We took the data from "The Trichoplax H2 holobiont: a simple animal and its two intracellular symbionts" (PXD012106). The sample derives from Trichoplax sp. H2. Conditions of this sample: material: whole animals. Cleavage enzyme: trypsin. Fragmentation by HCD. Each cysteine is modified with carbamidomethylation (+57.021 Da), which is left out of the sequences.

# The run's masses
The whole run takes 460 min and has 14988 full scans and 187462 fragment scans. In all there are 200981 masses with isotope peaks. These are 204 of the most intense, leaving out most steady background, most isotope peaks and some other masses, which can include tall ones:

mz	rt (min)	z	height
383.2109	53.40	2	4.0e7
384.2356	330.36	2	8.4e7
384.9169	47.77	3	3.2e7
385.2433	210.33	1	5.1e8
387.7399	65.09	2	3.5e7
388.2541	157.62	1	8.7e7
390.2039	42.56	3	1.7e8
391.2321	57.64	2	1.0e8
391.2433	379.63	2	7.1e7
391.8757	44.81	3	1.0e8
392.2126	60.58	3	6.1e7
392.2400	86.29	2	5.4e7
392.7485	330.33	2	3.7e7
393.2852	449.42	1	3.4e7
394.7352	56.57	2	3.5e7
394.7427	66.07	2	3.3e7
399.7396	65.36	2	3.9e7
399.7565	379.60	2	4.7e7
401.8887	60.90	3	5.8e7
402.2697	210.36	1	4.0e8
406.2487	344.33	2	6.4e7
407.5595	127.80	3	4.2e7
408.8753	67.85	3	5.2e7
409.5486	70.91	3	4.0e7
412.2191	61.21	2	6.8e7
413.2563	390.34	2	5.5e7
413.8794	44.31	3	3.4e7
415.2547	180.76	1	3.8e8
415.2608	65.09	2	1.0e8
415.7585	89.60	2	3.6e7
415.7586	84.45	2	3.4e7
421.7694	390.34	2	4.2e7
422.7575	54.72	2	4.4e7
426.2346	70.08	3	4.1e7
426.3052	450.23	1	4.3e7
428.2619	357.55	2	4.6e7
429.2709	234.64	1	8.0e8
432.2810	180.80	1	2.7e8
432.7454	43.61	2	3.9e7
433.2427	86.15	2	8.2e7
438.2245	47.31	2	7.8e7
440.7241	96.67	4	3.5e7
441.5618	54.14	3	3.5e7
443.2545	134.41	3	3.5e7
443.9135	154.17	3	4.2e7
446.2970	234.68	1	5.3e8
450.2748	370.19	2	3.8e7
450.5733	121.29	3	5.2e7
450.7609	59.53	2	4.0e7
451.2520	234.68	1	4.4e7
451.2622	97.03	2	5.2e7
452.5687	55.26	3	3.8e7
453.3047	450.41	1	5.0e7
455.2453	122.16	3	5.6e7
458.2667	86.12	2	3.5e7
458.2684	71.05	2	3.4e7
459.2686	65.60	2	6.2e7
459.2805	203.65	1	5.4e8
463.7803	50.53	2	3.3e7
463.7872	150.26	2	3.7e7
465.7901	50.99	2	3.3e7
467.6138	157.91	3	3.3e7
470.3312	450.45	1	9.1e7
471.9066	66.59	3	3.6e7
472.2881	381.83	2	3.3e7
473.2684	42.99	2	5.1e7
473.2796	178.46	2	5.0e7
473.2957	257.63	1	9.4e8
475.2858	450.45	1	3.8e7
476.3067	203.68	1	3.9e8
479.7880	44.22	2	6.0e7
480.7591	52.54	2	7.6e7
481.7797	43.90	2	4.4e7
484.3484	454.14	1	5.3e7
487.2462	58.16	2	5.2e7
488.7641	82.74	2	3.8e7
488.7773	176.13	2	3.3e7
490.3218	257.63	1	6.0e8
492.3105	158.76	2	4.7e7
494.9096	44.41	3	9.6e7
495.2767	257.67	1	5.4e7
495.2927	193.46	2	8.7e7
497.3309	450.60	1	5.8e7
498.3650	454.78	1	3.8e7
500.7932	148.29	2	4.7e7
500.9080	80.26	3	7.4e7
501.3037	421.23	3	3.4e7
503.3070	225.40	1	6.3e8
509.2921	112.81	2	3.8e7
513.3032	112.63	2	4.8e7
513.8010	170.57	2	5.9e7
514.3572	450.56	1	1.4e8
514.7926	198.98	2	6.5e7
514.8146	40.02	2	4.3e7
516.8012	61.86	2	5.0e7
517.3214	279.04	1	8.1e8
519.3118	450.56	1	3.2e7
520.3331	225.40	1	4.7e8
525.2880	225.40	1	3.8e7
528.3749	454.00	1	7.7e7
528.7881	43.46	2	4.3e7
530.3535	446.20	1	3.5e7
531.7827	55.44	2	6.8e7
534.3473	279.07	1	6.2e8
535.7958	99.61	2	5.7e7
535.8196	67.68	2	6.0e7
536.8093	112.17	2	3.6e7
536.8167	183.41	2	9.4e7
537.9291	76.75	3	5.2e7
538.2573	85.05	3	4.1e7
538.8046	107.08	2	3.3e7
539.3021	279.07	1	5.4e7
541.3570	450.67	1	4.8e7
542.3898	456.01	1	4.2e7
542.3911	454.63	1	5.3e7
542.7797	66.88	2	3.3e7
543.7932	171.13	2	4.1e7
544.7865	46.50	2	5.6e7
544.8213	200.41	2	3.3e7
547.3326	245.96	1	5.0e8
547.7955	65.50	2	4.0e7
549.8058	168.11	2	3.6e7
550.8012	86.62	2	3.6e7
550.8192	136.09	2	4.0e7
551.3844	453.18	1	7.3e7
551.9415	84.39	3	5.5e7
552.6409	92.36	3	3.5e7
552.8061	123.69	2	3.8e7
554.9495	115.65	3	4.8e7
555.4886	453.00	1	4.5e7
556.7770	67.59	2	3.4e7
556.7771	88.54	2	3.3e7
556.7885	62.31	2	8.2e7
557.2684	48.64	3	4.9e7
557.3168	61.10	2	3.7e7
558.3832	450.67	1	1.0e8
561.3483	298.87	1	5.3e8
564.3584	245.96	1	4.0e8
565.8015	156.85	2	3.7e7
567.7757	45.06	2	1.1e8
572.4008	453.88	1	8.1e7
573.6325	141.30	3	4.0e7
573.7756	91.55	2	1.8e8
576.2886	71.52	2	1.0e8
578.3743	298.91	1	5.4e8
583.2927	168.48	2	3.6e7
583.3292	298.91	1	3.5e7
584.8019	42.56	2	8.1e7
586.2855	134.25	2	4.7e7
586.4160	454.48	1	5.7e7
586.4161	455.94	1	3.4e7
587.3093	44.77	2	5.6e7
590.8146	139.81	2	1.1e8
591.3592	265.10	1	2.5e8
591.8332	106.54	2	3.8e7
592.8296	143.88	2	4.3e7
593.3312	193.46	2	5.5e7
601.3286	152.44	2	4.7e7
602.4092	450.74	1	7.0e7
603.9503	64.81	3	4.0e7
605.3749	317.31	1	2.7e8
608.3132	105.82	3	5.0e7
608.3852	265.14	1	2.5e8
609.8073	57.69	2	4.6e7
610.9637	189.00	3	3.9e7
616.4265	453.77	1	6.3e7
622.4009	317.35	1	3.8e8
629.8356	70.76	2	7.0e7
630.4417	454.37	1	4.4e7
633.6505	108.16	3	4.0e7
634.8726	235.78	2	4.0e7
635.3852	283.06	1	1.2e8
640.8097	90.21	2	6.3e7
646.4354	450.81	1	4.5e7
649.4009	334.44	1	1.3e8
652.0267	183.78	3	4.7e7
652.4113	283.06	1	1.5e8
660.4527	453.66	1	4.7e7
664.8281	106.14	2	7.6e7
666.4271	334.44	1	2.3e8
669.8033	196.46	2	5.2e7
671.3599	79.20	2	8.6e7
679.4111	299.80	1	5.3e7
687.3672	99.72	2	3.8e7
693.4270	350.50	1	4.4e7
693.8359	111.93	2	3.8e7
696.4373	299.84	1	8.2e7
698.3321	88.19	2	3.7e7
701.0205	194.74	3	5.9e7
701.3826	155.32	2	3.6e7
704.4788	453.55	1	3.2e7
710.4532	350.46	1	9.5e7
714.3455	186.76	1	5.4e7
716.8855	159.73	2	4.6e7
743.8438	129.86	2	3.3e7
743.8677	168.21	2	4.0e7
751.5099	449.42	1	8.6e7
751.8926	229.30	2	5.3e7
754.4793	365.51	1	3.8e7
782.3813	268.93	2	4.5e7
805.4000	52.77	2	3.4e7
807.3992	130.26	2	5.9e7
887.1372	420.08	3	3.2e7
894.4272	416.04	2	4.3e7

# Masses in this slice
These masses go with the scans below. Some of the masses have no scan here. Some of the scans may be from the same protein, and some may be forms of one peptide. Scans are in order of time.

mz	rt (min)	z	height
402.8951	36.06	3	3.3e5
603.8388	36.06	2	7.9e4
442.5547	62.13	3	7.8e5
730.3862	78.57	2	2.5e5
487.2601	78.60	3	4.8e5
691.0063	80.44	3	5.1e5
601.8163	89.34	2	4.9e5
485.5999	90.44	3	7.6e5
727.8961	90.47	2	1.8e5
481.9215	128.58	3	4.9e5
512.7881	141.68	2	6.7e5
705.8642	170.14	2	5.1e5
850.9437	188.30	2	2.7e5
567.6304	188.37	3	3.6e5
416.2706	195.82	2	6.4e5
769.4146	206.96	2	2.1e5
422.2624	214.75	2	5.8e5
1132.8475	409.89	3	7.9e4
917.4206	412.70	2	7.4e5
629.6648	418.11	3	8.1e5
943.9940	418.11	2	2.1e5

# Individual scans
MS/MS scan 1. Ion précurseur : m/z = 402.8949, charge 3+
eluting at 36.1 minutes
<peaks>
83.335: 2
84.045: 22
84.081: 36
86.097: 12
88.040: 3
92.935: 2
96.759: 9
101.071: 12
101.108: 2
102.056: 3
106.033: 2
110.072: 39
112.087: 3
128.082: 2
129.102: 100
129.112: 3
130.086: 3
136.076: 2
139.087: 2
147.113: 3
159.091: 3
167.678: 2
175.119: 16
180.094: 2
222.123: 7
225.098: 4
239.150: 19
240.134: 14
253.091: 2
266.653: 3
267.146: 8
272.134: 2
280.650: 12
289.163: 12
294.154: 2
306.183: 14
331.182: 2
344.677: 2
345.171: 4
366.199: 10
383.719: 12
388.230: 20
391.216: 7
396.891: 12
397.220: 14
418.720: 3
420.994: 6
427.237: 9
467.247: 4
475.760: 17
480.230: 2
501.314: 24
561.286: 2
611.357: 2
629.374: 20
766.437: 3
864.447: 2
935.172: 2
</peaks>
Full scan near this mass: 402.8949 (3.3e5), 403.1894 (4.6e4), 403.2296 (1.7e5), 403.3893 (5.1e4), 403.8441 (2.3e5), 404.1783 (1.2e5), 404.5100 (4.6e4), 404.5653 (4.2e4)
Marked peaks:
mz,ion
175.119,y_1
289.163,y_2
388.230,y_3
501.314,y_4
629.374,y_5
766.437,y_6
383.719,y_6^2
427.237,y_7^2
475.760,y_8^2
272.134,y_2-NH3
418.720,y_7-NH3^2
467.247,y_8-NH3^2
239.150,b_2-H2O
240.134,b_2-NH3
280.650,b_5-H2O^2
344.677,b_6-H2O^2
345.171,b_6-NH3^2
101.071,a_1
396.891,precursor-H2O^3
397.220,precursor-NH3^3
225.098,int SH
84.045,imm. Q-NH3
84.081,imm. K-NH3
86.097,imm. L/I
101.108,imm. K
110.072,imm. H
112.087,imm. R-NH3
129.112,imm. R
Putative peptide: QKPSHQLVNR (very strong)
Protein: Dynactin subunit 1 (TRIADDRAFT_61755, B3SBW0, Trichoplax adhaerens)

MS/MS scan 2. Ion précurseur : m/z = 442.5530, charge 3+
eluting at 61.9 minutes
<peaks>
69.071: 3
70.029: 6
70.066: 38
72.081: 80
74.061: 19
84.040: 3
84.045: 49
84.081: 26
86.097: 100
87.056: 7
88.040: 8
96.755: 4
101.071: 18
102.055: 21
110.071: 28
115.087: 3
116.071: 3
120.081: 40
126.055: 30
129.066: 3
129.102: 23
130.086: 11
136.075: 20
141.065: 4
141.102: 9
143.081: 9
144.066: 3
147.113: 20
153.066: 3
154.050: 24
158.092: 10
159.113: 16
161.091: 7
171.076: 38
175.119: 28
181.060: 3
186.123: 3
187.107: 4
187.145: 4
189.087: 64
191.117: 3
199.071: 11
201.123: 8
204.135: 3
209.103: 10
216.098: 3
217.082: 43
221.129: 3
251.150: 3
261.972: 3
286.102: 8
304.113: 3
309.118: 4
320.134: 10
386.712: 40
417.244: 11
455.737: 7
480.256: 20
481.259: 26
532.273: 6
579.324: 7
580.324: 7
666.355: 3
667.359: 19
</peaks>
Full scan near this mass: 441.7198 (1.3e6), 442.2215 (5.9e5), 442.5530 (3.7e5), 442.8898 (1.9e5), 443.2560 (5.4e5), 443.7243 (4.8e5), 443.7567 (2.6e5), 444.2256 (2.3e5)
Marked peaks:
mz,ion
175.119,y_1
417.244,y_3
532.273,y_4
455.737,y_7^2
217.082,b_2
158.092,y_1-NH3
199.071,b_2-H2O
102.055,a_1
189.087,a_2
84.045,imm. E-H2O
86.097,imm. L/I
88.040,imm. D
101.071,imm. Q
110.071,imm. H
Putative peptide: ESQAHLQDLER (strong)
Protein: Dynactin subunit 1 (TRIADDRAFT_61755, B3SBW0, Trichoplax adhaerens)

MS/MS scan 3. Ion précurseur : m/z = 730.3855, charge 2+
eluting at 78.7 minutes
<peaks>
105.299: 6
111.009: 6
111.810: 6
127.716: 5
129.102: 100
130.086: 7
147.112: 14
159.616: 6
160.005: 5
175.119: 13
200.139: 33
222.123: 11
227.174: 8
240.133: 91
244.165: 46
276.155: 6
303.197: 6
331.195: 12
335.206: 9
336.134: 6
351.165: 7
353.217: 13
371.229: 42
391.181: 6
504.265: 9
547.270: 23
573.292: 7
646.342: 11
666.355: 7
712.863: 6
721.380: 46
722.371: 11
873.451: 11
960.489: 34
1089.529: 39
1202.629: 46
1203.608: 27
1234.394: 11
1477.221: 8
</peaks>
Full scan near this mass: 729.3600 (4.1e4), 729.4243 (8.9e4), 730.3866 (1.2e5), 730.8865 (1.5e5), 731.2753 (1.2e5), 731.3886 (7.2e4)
Marked peaks:
mz,ion
147.112,y_1
244.165,y_2
331.195,y_3
547.270,y_5
646.342,y_6
873.451,y_8
960.489,y_9
1089.529,y_10
1202.629,y_11
371.229,b_3
129.102,y_1-H2O
130.086,y_1-NH3
240.133,b_2-H2O
353.217,b_3-H2O
721.380,precursor-H2O^2
Putative peptide: EKLESNIVSESPK (very strong)
Protein: Dynactin subunit 1 (TRIADDRAFT_61755, B3SBW0, Trichoplax adhaerens)

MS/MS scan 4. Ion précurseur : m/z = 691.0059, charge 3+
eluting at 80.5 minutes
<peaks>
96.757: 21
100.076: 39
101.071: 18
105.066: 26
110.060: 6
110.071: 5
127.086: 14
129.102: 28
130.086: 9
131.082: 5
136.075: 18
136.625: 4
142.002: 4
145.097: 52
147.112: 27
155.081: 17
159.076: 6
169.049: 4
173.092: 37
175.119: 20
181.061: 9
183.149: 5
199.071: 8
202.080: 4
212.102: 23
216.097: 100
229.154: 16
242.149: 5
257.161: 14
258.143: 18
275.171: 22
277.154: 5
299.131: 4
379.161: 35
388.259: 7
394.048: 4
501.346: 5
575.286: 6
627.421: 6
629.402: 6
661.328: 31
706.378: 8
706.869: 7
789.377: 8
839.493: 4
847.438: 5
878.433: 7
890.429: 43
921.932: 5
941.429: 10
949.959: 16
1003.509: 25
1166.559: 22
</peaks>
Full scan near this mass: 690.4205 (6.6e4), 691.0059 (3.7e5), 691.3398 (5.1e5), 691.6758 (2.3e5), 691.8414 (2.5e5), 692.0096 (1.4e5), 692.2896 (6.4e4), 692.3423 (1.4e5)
Marked peaks:
mz,ion
147.112,y_1
275.171,y_2
388.259,y_3
501.346,y_4
629.402,y_5
706.378,y_12^2
949.959,y_17^2
173.092,b_2
129.102,y_1-H2O
130.086,y_1-NH3
257.161,y_2-H2O
258.143,y_2-NH3
839.493,y_7-NH3
155.081,b_2-H2O
212.102,b_3-H2O
299.131,b_4-H2O
145.097,a_2
101.071,imm. Q
110.071,imm. H
Putative peptide: ATGSNNDSETTHQVQLLQK (strong)
Protein: Dynactin subunit 1 (TRIADDRAFT_61755, B3SBW0, Trichoplax adhaerens)
Likely also present: SQYLTQGTDNVR (2+, m/z 691.34): y_1 175.119, b_2 216.097, b_3 379.161, y_6 661.328, y_8 890.429, y_9 1003.509

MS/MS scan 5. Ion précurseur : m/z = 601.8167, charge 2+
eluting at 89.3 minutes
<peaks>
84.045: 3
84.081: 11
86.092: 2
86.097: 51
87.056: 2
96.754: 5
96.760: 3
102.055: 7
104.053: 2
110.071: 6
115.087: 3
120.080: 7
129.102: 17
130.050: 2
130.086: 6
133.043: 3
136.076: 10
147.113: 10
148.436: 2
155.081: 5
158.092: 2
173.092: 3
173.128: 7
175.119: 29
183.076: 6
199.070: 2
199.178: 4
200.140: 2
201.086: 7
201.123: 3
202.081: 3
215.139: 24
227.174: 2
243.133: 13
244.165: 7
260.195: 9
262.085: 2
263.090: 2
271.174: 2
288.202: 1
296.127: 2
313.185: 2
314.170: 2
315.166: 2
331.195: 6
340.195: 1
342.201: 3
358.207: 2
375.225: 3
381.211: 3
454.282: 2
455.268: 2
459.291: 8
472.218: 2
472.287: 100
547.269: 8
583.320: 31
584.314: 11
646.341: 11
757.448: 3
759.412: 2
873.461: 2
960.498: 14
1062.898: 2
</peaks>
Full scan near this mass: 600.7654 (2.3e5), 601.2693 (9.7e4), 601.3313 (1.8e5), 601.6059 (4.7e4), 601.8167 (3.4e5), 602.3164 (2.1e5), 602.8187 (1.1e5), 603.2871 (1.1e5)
Relative to scan 3, the neutral mass is about 257.14 Da lighter. Recurring here: scan 3's y_1, y_2, y_3, y_5, y_6, y_8 and y_9.
Marked peaks:
mz,ion
147.113,y_1
244.165,y_2
331.195,y_3
547.269,y_5
646.341,y_6
759.412,y_7
873.461,y_8
960.498,y_9
243.133,b_2
129.102,y_1-H2O
130.086,y_1-NH3
313.185,y_3-H2O
314.170,y_3-NH3
315.166,y_6-NH3^2
215.139,a_2
84.045,imm. E-H2O
84.081,imm. K-NH3
86.097,imm. L/I
87.056,imm. N
102.055,imm. E
Putative peptide: LESNIVSESPK (very strong)
Protein: Dynactin subunit 1 (TRIADDRAFT_61755, B3SBW0, Trichoplax adhaerens)

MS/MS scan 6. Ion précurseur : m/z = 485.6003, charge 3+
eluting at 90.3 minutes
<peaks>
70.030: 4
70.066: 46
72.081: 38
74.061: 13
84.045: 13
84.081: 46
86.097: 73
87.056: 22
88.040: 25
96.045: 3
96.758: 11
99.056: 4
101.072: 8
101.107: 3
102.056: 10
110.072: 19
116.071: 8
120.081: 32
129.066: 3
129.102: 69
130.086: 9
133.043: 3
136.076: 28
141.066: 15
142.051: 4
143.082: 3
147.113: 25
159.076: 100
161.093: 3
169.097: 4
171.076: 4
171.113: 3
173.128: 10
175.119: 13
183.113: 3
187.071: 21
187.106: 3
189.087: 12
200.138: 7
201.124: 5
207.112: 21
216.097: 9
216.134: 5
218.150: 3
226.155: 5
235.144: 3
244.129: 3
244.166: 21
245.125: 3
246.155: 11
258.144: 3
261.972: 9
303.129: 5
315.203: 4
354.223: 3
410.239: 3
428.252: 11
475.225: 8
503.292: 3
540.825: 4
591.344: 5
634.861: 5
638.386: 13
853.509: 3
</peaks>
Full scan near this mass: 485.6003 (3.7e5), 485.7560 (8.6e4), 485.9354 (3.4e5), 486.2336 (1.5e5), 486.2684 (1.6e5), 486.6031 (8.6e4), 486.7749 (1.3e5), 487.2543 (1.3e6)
Marked peaks:
mz,ion
147.113,y_1
74.061,y_1^2
244.166,y_2
428.252,y_4
638.386,y_6
853.509,y_8
540.825,y_10^2
591.344,y_11^2
634.861,y_12^2
187.071,b_2
129.102,y_1-H2O
130.086,y_1-NH3
226.155,y_2-H2O
410.239,y_4-H2O
88.040,a_1
159.076,a_2
161.093,int ST-CO
171.076,int ST-H2O
173.128,int IS-CO
183.113,int IS-H2O
189.087,int ST
201.124,int IS
216.097,int TN
216.134,int SK
303.129,int STN
70.066,imm. P
84.081,imm. K-NH3
86.097,imm. L/I
87.056,imm. N
101.107,imm. K
Putative peptide: DASTNISKPLPSPK (very strong)
Protein: Dynactin subunit 1 (TRIADDRAFT_61755, B3SBW0, Trichoplax adhaerens)

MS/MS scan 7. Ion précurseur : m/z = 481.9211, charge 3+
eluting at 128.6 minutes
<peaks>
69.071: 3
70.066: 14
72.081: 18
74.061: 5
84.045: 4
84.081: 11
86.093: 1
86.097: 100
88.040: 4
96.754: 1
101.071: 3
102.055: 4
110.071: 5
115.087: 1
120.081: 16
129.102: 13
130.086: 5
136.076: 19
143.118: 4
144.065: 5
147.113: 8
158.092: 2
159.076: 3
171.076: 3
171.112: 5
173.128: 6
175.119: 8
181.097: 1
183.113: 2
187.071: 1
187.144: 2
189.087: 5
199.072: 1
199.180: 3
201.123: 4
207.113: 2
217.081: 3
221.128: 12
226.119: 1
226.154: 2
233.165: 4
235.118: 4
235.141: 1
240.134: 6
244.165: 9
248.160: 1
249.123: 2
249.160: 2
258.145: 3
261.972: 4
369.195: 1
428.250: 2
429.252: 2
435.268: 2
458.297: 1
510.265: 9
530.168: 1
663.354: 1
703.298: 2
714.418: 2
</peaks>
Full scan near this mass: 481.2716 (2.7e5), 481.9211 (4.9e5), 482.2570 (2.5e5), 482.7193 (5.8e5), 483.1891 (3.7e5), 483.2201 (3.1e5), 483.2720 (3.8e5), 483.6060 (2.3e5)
Marked peaks:
mz,ion
147.113,y_1
74.061,y_1^2
207.113,y_3^2
510.265,y_4
171.112,b_2
258.145,b_3
129.102,y_1-H2O
130.086,y_1-NH3
240.134,b_3-H2O
143.118,a_2
159.076,int AD-CO
173.128,int SL-CO
183.113,int SL-H2O
187.071,int AD
189.087,int DT-CO
199.072,int DT-H2O
201.123,int SL
217.081,int DT
235.118,int PH
70.066,imm. P
84.045,imm. E-H2O
84.081,imm. K-NH3
86.097,imm. L/I
88.040,imm. D
102.055,imm. E
110.071,imm. H
136.076,imm. Y
Putative peptide: LGSLYADTLPHEK (strong)
Protein: Dynactin subunit 1 (TRIADDRAFT_61755, B3SBW0, Trichoplax adhaerens)

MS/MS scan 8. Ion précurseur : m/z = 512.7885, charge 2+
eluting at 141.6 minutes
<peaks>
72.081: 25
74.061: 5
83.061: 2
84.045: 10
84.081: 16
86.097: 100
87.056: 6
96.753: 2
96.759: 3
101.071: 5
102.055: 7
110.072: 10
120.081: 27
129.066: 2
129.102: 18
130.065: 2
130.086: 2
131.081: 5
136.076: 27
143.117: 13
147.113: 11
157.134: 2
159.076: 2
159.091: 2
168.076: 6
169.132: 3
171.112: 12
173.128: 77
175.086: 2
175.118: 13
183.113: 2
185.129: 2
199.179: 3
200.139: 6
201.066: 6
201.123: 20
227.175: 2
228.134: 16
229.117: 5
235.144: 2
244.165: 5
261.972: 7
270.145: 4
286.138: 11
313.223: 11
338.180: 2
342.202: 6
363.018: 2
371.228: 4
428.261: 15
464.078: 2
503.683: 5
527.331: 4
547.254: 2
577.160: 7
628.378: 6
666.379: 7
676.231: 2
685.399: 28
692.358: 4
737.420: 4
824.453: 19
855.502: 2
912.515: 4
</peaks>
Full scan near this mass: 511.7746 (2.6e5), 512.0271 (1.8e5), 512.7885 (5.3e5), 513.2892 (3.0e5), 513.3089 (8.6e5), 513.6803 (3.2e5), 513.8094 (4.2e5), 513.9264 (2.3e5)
Marked peaks:
mz,ion
147.113,y_1
666.379,y_6
737.420,y_7
824.453,y_8
201.123,b_2
129.102,y_1-H2O
130.086,y_1-NH3
183.113,b_2-H2O
270.145,b_3-H2O
173.128,a_2
131.081,int SA-CO
159.076,int SA
74.061,imm. T
84.081,imm. K-NH3
86.097,imm. L/I
120.081,imm. F
Putative peptide: SISAFTGTLK (moderate); SLSGYLEKK (very weak)
Another sequence also explains some of the peaks.
Protein: Uncharacterized protein (TRIADDRAFT_51857, B3RL29, Trichoplax adhaerens), if the peptide is right

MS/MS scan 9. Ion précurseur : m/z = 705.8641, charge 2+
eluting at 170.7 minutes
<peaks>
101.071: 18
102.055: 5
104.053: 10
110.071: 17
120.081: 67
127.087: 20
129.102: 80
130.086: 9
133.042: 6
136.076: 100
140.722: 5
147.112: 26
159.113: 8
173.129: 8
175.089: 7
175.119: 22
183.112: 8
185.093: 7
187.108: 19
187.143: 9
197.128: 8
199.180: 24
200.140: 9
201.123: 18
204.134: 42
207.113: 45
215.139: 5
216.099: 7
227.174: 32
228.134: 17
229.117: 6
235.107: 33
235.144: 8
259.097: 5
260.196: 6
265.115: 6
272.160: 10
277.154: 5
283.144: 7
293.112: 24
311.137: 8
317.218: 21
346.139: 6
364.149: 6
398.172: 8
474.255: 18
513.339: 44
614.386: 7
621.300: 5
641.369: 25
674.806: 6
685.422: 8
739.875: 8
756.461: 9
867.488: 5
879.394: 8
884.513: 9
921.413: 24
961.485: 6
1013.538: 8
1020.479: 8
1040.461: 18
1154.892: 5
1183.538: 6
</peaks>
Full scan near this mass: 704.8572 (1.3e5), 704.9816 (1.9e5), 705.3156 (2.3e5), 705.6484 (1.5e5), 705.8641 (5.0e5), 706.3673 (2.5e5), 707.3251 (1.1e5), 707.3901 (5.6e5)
Marked peaks:
mz,ion
147.112,y_1
204.134,y_2
317.218,y_3
513.339,y_5
614.386,y_6
685.422,y_7
756.461,y_8
884.513,y_9
235.107,b_2
398.172,b_3
129.102,y_1-H2O
130.086,y_1-NH3
187.108,y_2-NH3
867.488,y_9-NH3
207.113,a_2
197.128,int PV
265.115,int YE-CO
283.144,int FY-CO
293.112,int YE
311.137,int FY
101.071,imm. Q
102.055,imm. E
120.081,imm. F
136.076,imm. Y
Putative peptide: SFYEQAATPVIGK (very strong)
Protein: Dynactin subunit 1 (TRIADDRAFT_61755, B3SBW0, Trichoplax adhaerens)

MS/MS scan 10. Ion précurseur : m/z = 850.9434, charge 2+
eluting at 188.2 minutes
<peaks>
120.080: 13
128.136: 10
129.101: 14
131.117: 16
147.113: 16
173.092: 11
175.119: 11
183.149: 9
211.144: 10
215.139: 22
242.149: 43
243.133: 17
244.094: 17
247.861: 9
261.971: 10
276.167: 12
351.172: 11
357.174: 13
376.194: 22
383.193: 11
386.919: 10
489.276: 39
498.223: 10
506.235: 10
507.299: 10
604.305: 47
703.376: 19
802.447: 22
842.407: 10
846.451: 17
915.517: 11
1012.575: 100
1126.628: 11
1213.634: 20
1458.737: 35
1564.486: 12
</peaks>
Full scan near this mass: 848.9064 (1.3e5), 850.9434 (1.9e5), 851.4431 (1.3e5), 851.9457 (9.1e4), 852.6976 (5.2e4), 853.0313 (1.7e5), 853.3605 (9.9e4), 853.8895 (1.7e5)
Marked peaks:
mz,ion
175.119,y_1
376.194,y_3
489.276,y_4
604.305,y_5
703.376,y_6
802.447,y_7
915.517,y_8
1012.575,y_9
1126.628,y_10
1213.634,y_11
1458.737,y_14
243.133,b_2
383.193,b_4-H2O
215.139,a_2
183.149,int PI-CO
211.144,int PI
Putative peptide: IESASSNPIVVDISNR (very strong)
Protein: Dynactin subunit 1 (TRIADDRAFT_61755, B3SBW0, Trichoplax adhaerens)

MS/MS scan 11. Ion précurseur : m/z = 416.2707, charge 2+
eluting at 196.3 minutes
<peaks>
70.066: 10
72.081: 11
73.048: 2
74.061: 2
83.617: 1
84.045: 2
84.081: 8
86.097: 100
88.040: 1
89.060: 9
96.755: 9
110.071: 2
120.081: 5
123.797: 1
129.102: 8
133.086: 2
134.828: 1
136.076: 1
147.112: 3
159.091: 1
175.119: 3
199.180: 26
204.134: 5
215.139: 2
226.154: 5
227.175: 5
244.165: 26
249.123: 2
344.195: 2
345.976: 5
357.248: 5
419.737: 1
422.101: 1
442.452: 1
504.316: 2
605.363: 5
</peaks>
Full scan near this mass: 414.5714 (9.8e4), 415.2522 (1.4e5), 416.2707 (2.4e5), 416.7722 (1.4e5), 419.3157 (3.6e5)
Marked peaks:
mz,ion
147.112,y_1
244.165,y_2
357.248,y_3
504.316,y_4
605.363,y_5
227.175,b_2
129.102,y_1-H2O
226.154,y_2-H2O
199.180,a_2
215.139,int LT
249.123,int TF
70.066,imm. P
74.061,imm. T
84.081,imm. K-NH3
86.097,imm. L/I
120.081,imm. F
Putative peptide: LLTFLPK (very strong)
Protein: Dynactin subunit 1 (TRIADDRAFT_61755, B3SBW0, Trichoplax adhaerens)

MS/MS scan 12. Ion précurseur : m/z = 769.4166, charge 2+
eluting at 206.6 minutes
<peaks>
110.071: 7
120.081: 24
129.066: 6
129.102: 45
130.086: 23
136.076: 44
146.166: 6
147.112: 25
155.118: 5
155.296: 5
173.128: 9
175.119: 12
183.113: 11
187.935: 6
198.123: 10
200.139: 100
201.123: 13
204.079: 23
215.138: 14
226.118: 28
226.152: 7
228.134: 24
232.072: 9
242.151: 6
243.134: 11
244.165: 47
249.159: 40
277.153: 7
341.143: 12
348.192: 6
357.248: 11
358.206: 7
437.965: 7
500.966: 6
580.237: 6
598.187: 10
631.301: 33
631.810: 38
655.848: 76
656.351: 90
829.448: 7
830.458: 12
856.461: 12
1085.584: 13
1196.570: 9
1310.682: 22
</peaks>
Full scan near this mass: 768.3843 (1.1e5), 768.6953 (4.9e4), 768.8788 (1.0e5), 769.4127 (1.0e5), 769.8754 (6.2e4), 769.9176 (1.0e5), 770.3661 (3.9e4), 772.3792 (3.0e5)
Marked peaks:
mz,ion
147.112,y_1
244.165,y_2
357.248,y_3
1085.584,y_10
1310.682,y_12
655.848,y_12^2
228.134,b_2
129.102,y_1-H2O
130.086,y_1-NH3
226.152,y_2-H2O
200.139,a_2
341.143,int PQD
656.351,y_12^2+i
Putative peptide: NIPQDGNSIIELPK (moderate)
Protein: Dynactin subunit 1 (TRIADDRAFT_61755, B3SBW0, Trichoplax adhaerens), if the peptide is right

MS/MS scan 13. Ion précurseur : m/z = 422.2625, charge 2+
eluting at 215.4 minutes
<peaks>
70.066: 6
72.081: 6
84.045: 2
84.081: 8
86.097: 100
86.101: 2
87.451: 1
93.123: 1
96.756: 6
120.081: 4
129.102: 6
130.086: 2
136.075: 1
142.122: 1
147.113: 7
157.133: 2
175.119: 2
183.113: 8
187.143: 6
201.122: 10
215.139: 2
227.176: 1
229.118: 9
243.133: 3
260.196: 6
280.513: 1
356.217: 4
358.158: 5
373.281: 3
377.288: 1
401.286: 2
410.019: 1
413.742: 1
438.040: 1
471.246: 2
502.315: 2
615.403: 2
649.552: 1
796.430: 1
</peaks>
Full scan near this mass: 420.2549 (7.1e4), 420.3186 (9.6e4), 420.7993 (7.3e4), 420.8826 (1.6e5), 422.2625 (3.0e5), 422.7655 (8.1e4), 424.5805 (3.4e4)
Marked peaks:
mz,ion
147.113,y_1
260.196,y_2
373.281,y_3
502.315,y_4
615.403,y_5
229.118,b_2
471.246,b_4
129.102,y_1-H2O
130.086,y_1-NH3
201.122,a_2
413.742,precursor-NH3^2
215.139,int IE-CO
227.176,int LL
243.133,int IE
356.217,int IEL
358.158,int DIE
84.045,imm. E-H2O
84.081,imm. K-NH3
86.097,imm. L/I
Putative peptide: IDIELLK (moderate); LDLELLK (very weak)
The sequence fits with Ile and with Leu.
Protein: Dynactin subunit 1 (TRIADDRAFT_61755, B3SBW0, Trichoplax adhaerens)

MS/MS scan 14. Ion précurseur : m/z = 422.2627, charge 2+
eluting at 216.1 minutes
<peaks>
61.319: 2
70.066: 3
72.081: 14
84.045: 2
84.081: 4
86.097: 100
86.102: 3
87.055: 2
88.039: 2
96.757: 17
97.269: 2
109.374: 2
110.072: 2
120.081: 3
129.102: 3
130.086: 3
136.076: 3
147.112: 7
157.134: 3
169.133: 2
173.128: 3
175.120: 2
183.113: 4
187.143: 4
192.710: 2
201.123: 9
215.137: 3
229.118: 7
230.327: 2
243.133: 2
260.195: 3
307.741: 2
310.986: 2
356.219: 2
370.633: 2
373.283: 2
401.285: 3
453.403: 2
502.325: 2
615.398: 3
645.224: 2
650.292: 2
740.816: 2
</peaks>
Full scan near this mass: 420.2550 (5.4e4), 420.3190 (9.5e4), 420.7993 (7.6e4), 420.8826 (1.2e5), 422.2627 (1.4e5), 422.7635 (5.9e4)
Marked peaks:
mz,ion
147.112,y_1
260.195,y_2
373.283,y_3
502.325,y_4
615.398,y_5
229.118,b_2
129.102,y_1-H2O
130.086,y_1-NH3
201.123,a_2
215.137,int IE-CO
243.133,int IE
356.219,int IEL
84.045,imm. E-H2O
84.081,imm. K-NH3
86.097,imm. L/I
88.039,imm. D
Putative peptide: IDIELLK (moderate); LDLELLK (very weak)
The sequence fits with Ile and with Leu.
Protein: Dynactin subunit 1 (TRIADDRAFT_61755, B3SBW0, Trichoplax adhaerens)

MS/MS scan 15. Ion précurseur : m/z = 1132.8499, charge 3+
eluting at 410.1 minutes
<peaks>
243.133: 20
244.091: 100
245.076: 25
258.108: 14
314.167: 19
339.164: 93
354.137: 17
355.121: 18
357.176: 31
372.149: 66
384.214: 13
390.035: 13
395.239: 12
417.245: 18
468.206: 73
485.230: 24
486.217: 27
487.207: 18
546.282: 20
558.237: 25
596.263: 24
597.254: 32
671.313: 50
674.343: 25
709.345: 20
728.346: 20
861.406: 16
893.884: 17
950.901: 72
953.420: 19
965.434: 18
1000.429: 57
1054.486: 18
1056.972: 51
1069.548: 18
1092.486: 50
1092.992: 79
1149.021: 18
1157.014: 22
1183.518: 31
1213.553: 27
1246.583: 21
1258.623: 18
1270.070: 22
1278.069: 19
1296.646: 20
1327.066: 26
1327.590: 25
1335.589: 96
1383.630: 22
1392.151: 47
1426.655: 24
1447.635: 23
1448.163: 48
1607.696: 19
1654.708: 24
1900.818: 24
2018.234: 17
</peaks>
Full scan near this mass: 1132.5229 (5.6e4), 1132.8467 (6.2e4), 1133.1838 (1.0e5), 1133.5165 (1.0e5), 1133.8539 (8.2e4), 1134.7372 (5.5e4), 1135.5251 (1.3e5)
Marked peaks:
mz,ion
417.245,y_3
546.282,y_4
674.343,y_5
1054.486,y_8
1183.518,y_9
1654.708,y_13
1900.818,y_15
950.901,y_15^2
1000.429,y_16^2
1056.972,y_17^2
1092.486,y_18^2
1157.014,y_19^2
1278.069,y_21^2
1335.589,y_22^2
1392.151,y_23^2
243.133,b_2
357.176,b_3
486.217,b_4
1213.553,b_10
1327.066,y_22-NH3^2
1383.630,y_23-NH3^2
1447.635,y_24-NH3^2
339.164,b_3-H2O
468.206,b_4-H2O
596.263,b_5-H2O
597.254,b_5-NH3
709.345,b_6-H2O
953.420,b_8-H2O
244.091,int NE
245.076,int DE
258.108,int EQ
314.167,int LEA
354.137,int NEQ-H2O
372.149,int NEQ
485.230,int LNEQ
1092.992,y_18^2+i
Putative peptide: ELNEQIDELEALVDMNDELEENHQELER (very strong)
Protein: Dynactin subunit 1 (TRIADDRAFT_61755, B3SBW0, Trichoplax adhaerens)

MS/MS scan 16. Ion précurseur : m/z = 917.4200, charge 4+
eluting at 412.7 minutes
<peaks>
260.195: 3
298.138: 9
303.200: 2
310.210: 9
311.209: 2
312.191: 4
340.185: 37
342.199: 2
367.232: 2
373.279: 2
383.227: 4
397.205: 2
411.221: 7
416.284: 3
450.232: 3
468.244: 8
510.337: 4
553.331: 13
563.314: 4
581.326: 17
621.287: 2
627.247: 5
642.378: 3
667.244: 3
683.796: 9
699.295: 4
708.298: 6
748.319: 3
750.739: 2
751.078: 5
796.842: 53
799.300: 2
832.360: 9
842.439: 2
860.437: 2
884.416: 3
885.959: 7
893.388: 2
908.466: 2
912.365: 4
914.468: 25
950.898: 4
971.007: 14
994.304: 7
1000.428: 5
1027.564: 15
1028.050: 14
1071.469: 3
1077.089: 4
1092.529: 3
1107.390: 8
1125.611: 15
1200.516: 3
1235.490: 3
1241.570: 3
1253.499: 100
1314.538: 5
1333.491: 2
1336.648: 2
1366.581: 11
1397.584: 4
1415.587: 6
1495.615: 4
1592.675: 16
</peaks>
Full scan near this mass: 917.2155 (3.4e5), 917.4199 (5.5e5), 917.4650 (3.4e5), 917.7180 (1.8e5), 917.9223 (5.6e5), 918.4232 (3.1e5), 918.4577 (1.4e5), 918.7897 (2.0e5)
Marked peaks:
mz,ion
893.388,y_14^2
950.898,y_15^2
1000.428,y_16^2
884.416,b_7
1241.570,b_10
621.287,b_10^2
1336.648,b_11-H2O
Putative peptide: NRELNEQIDELEALVDMNDELEENHQELER (weak)
Protein: Dynactin subunit 1 (TRIADDRAFT_61755, B3SBW0, Trichoplax adhaerens), if the peptide is right

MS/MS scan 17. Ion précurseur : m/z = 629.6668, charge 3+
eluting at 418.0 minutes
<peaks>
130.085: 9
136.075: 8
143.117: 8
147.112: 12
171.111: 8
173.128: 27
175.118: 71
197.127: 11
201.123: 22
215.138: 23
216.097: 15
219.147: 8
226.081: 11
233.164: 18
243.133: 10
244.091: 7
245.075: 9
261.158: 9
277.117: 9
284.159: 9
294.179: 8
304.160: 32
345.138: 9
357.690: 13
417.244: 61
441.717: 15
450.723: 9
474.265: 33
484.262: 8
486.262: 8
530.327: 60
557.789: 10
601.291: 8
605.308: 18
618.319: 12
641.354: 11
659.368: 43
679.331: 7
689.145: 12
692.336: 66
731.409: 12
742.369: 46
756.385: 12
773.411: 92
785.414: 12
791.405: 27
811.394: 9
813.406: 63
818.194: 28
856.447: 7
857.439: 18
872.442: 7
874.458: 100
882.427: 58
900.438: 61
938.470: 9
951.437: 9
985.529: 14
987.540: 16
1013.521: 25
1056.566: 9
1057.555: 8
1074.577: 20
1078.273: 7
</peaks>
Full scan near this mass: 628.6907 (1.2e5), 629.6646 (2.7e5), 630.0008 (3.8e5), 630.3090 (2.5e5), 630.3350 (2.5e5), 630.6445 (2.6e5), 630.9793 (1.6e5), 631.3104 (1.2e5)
Marked peaks:
mz,ion
175.118,y_1
304.160,y_2
417.244,y_3
530.327,y_4
659.368,y_5
773.411,y_6
874.458,y_7
987.540,y_8
1074.577,y_9
742.369,b_6
813.406,b_7
900.438,b_8
450.723,b_8^2
1013.521,b_9
557.789,b_10^2
679.331,b_12^2
641.354,y_5-H2O
756.385,y_6-NH3
856.447,y_7-H2O
857.439,y_7-NH3
1056.566,y_9-H2O
1057.555,y_9-NH3
882.427,b_8-H2O
441.717,b_8-H2O^2
201.123,a_2
785.414,a_7
872.442,a_8
985.529,a_9
197.127,int LT-H2O
215.138,int LT
216.097,int TN
226.081,int NE-H2O
243.133,int EI
244.091,int NE
245.075,int DE
345.138,int TNE
Putative peptide: DLRDEIASLTNELLER (very strong)
Protein: Dynactin subunit 1 (TRIADDRAFT_61755, B3SBW0, Trichoplax adhaerens)
Likely also present: IFEVADEFFVSMGLER (3+, m/z 630.31): b_2 261.158, y_4 474.265, y_5 605.308, y_6 692.336, y_7 791.405, y_8 938.470, b_8 951.437

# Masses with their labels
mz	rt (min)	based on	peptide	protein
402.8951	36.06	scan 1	QKPSHQLVNR	Dynactin subunit 1 (B3SBW0)
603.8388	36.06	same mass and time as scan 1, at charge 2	QKPSHQLVNR	Dynactin subunit 1 (B3SBW0)
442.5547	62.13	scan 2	ESQAHLQDLER	Dynactin subunit 1 (B3SBW0)
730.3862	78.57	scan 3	EKLESNIVSESPK	Dynactin subunit 1 (B3SBW0)
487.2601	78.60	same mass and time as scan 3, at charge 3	EKLESNIVSESPK	Dynactin subunit 1 (B3SBW0)
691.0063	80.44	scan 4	ATGSNNDSETTHQVQLLQK	Dynactin subunit 1 (B3SBW0)
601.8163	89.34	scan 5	LESNIVSESPK	Dynactin subunit 1 (B3SBW0)
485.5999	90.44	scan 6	DASTNISKPLPSPK	Dynactin subunit 1 (B3SBW0)
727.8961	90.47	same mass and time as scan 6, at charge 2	DASTNISKPLPSPK	Dynactin subunit 1 (B3SBW0)
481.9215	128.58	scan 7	LGSLYADTLPHEK	Dynactin subunit 1 (B3SBW0)
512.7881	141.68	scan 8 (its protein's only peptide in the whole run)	SISAFTGTLK (uncertain)	Uncharacterized protein (B3RL29), if the peptide is right (rests on one peptide)
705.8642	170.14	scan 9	SFYEQAATPVIGK	Dynactin subunit 1 (B3SBW0)
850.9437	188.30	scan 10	IESASSNPIVVDISNR	Dynactin subunit 1 (B3SBW0)
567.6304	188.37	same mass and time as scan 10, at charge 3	IESASSNPIVVDISNR	Dynactin subunit 1 (B3SBW0)
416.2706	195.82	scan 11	LLTFLPK	Dynactin subunit 1 (B3SBW0)
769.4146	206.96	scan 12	NIPQDGNSIIELPK (uncertain)	Dynactin subunit 1 (B3SBW0), if the peptide is right
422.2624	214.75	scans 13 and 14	IDIELLK (I or L uncertain)	Dynactin subunit 1 (B3SBW0)
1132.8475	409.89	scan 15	ELNEQIDELEALVDMNDELEENHQELER	Dynactin subunit 1 (B3SBW0)
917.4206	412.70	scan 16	NRELNEQIDELEALVDMNDELEENHQELER (uncertain)	Dynactin subunit 1 (B3SBW0), if the peptide is right
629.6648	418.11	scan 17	DLRDEIASLTNELLER	Dynactin subunit 1 (B3SBW0)
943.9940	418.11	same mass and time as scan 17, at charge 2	DLRDEIASLTNELLER	Dynactin subunit 1 (B3SBW0)

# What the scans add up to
- Scans 1, 2, 3, 4, 5, 6, 7, 9, 10, 11, 13, 14, 15 and 17: 13 peptides of Dynactin subunit 1 (TRIADDRAFT_61755, B3SBW0, Trichoplax adhaerens). These scans cover residues 165-178, 328-346, 437-480, 517-529, 551-557, 570-576, 672-684, 897-907, 1134-1149, 1160-1169 and 1215-1227 of its 1260 residues. Scans 12 and 16 may belong here too.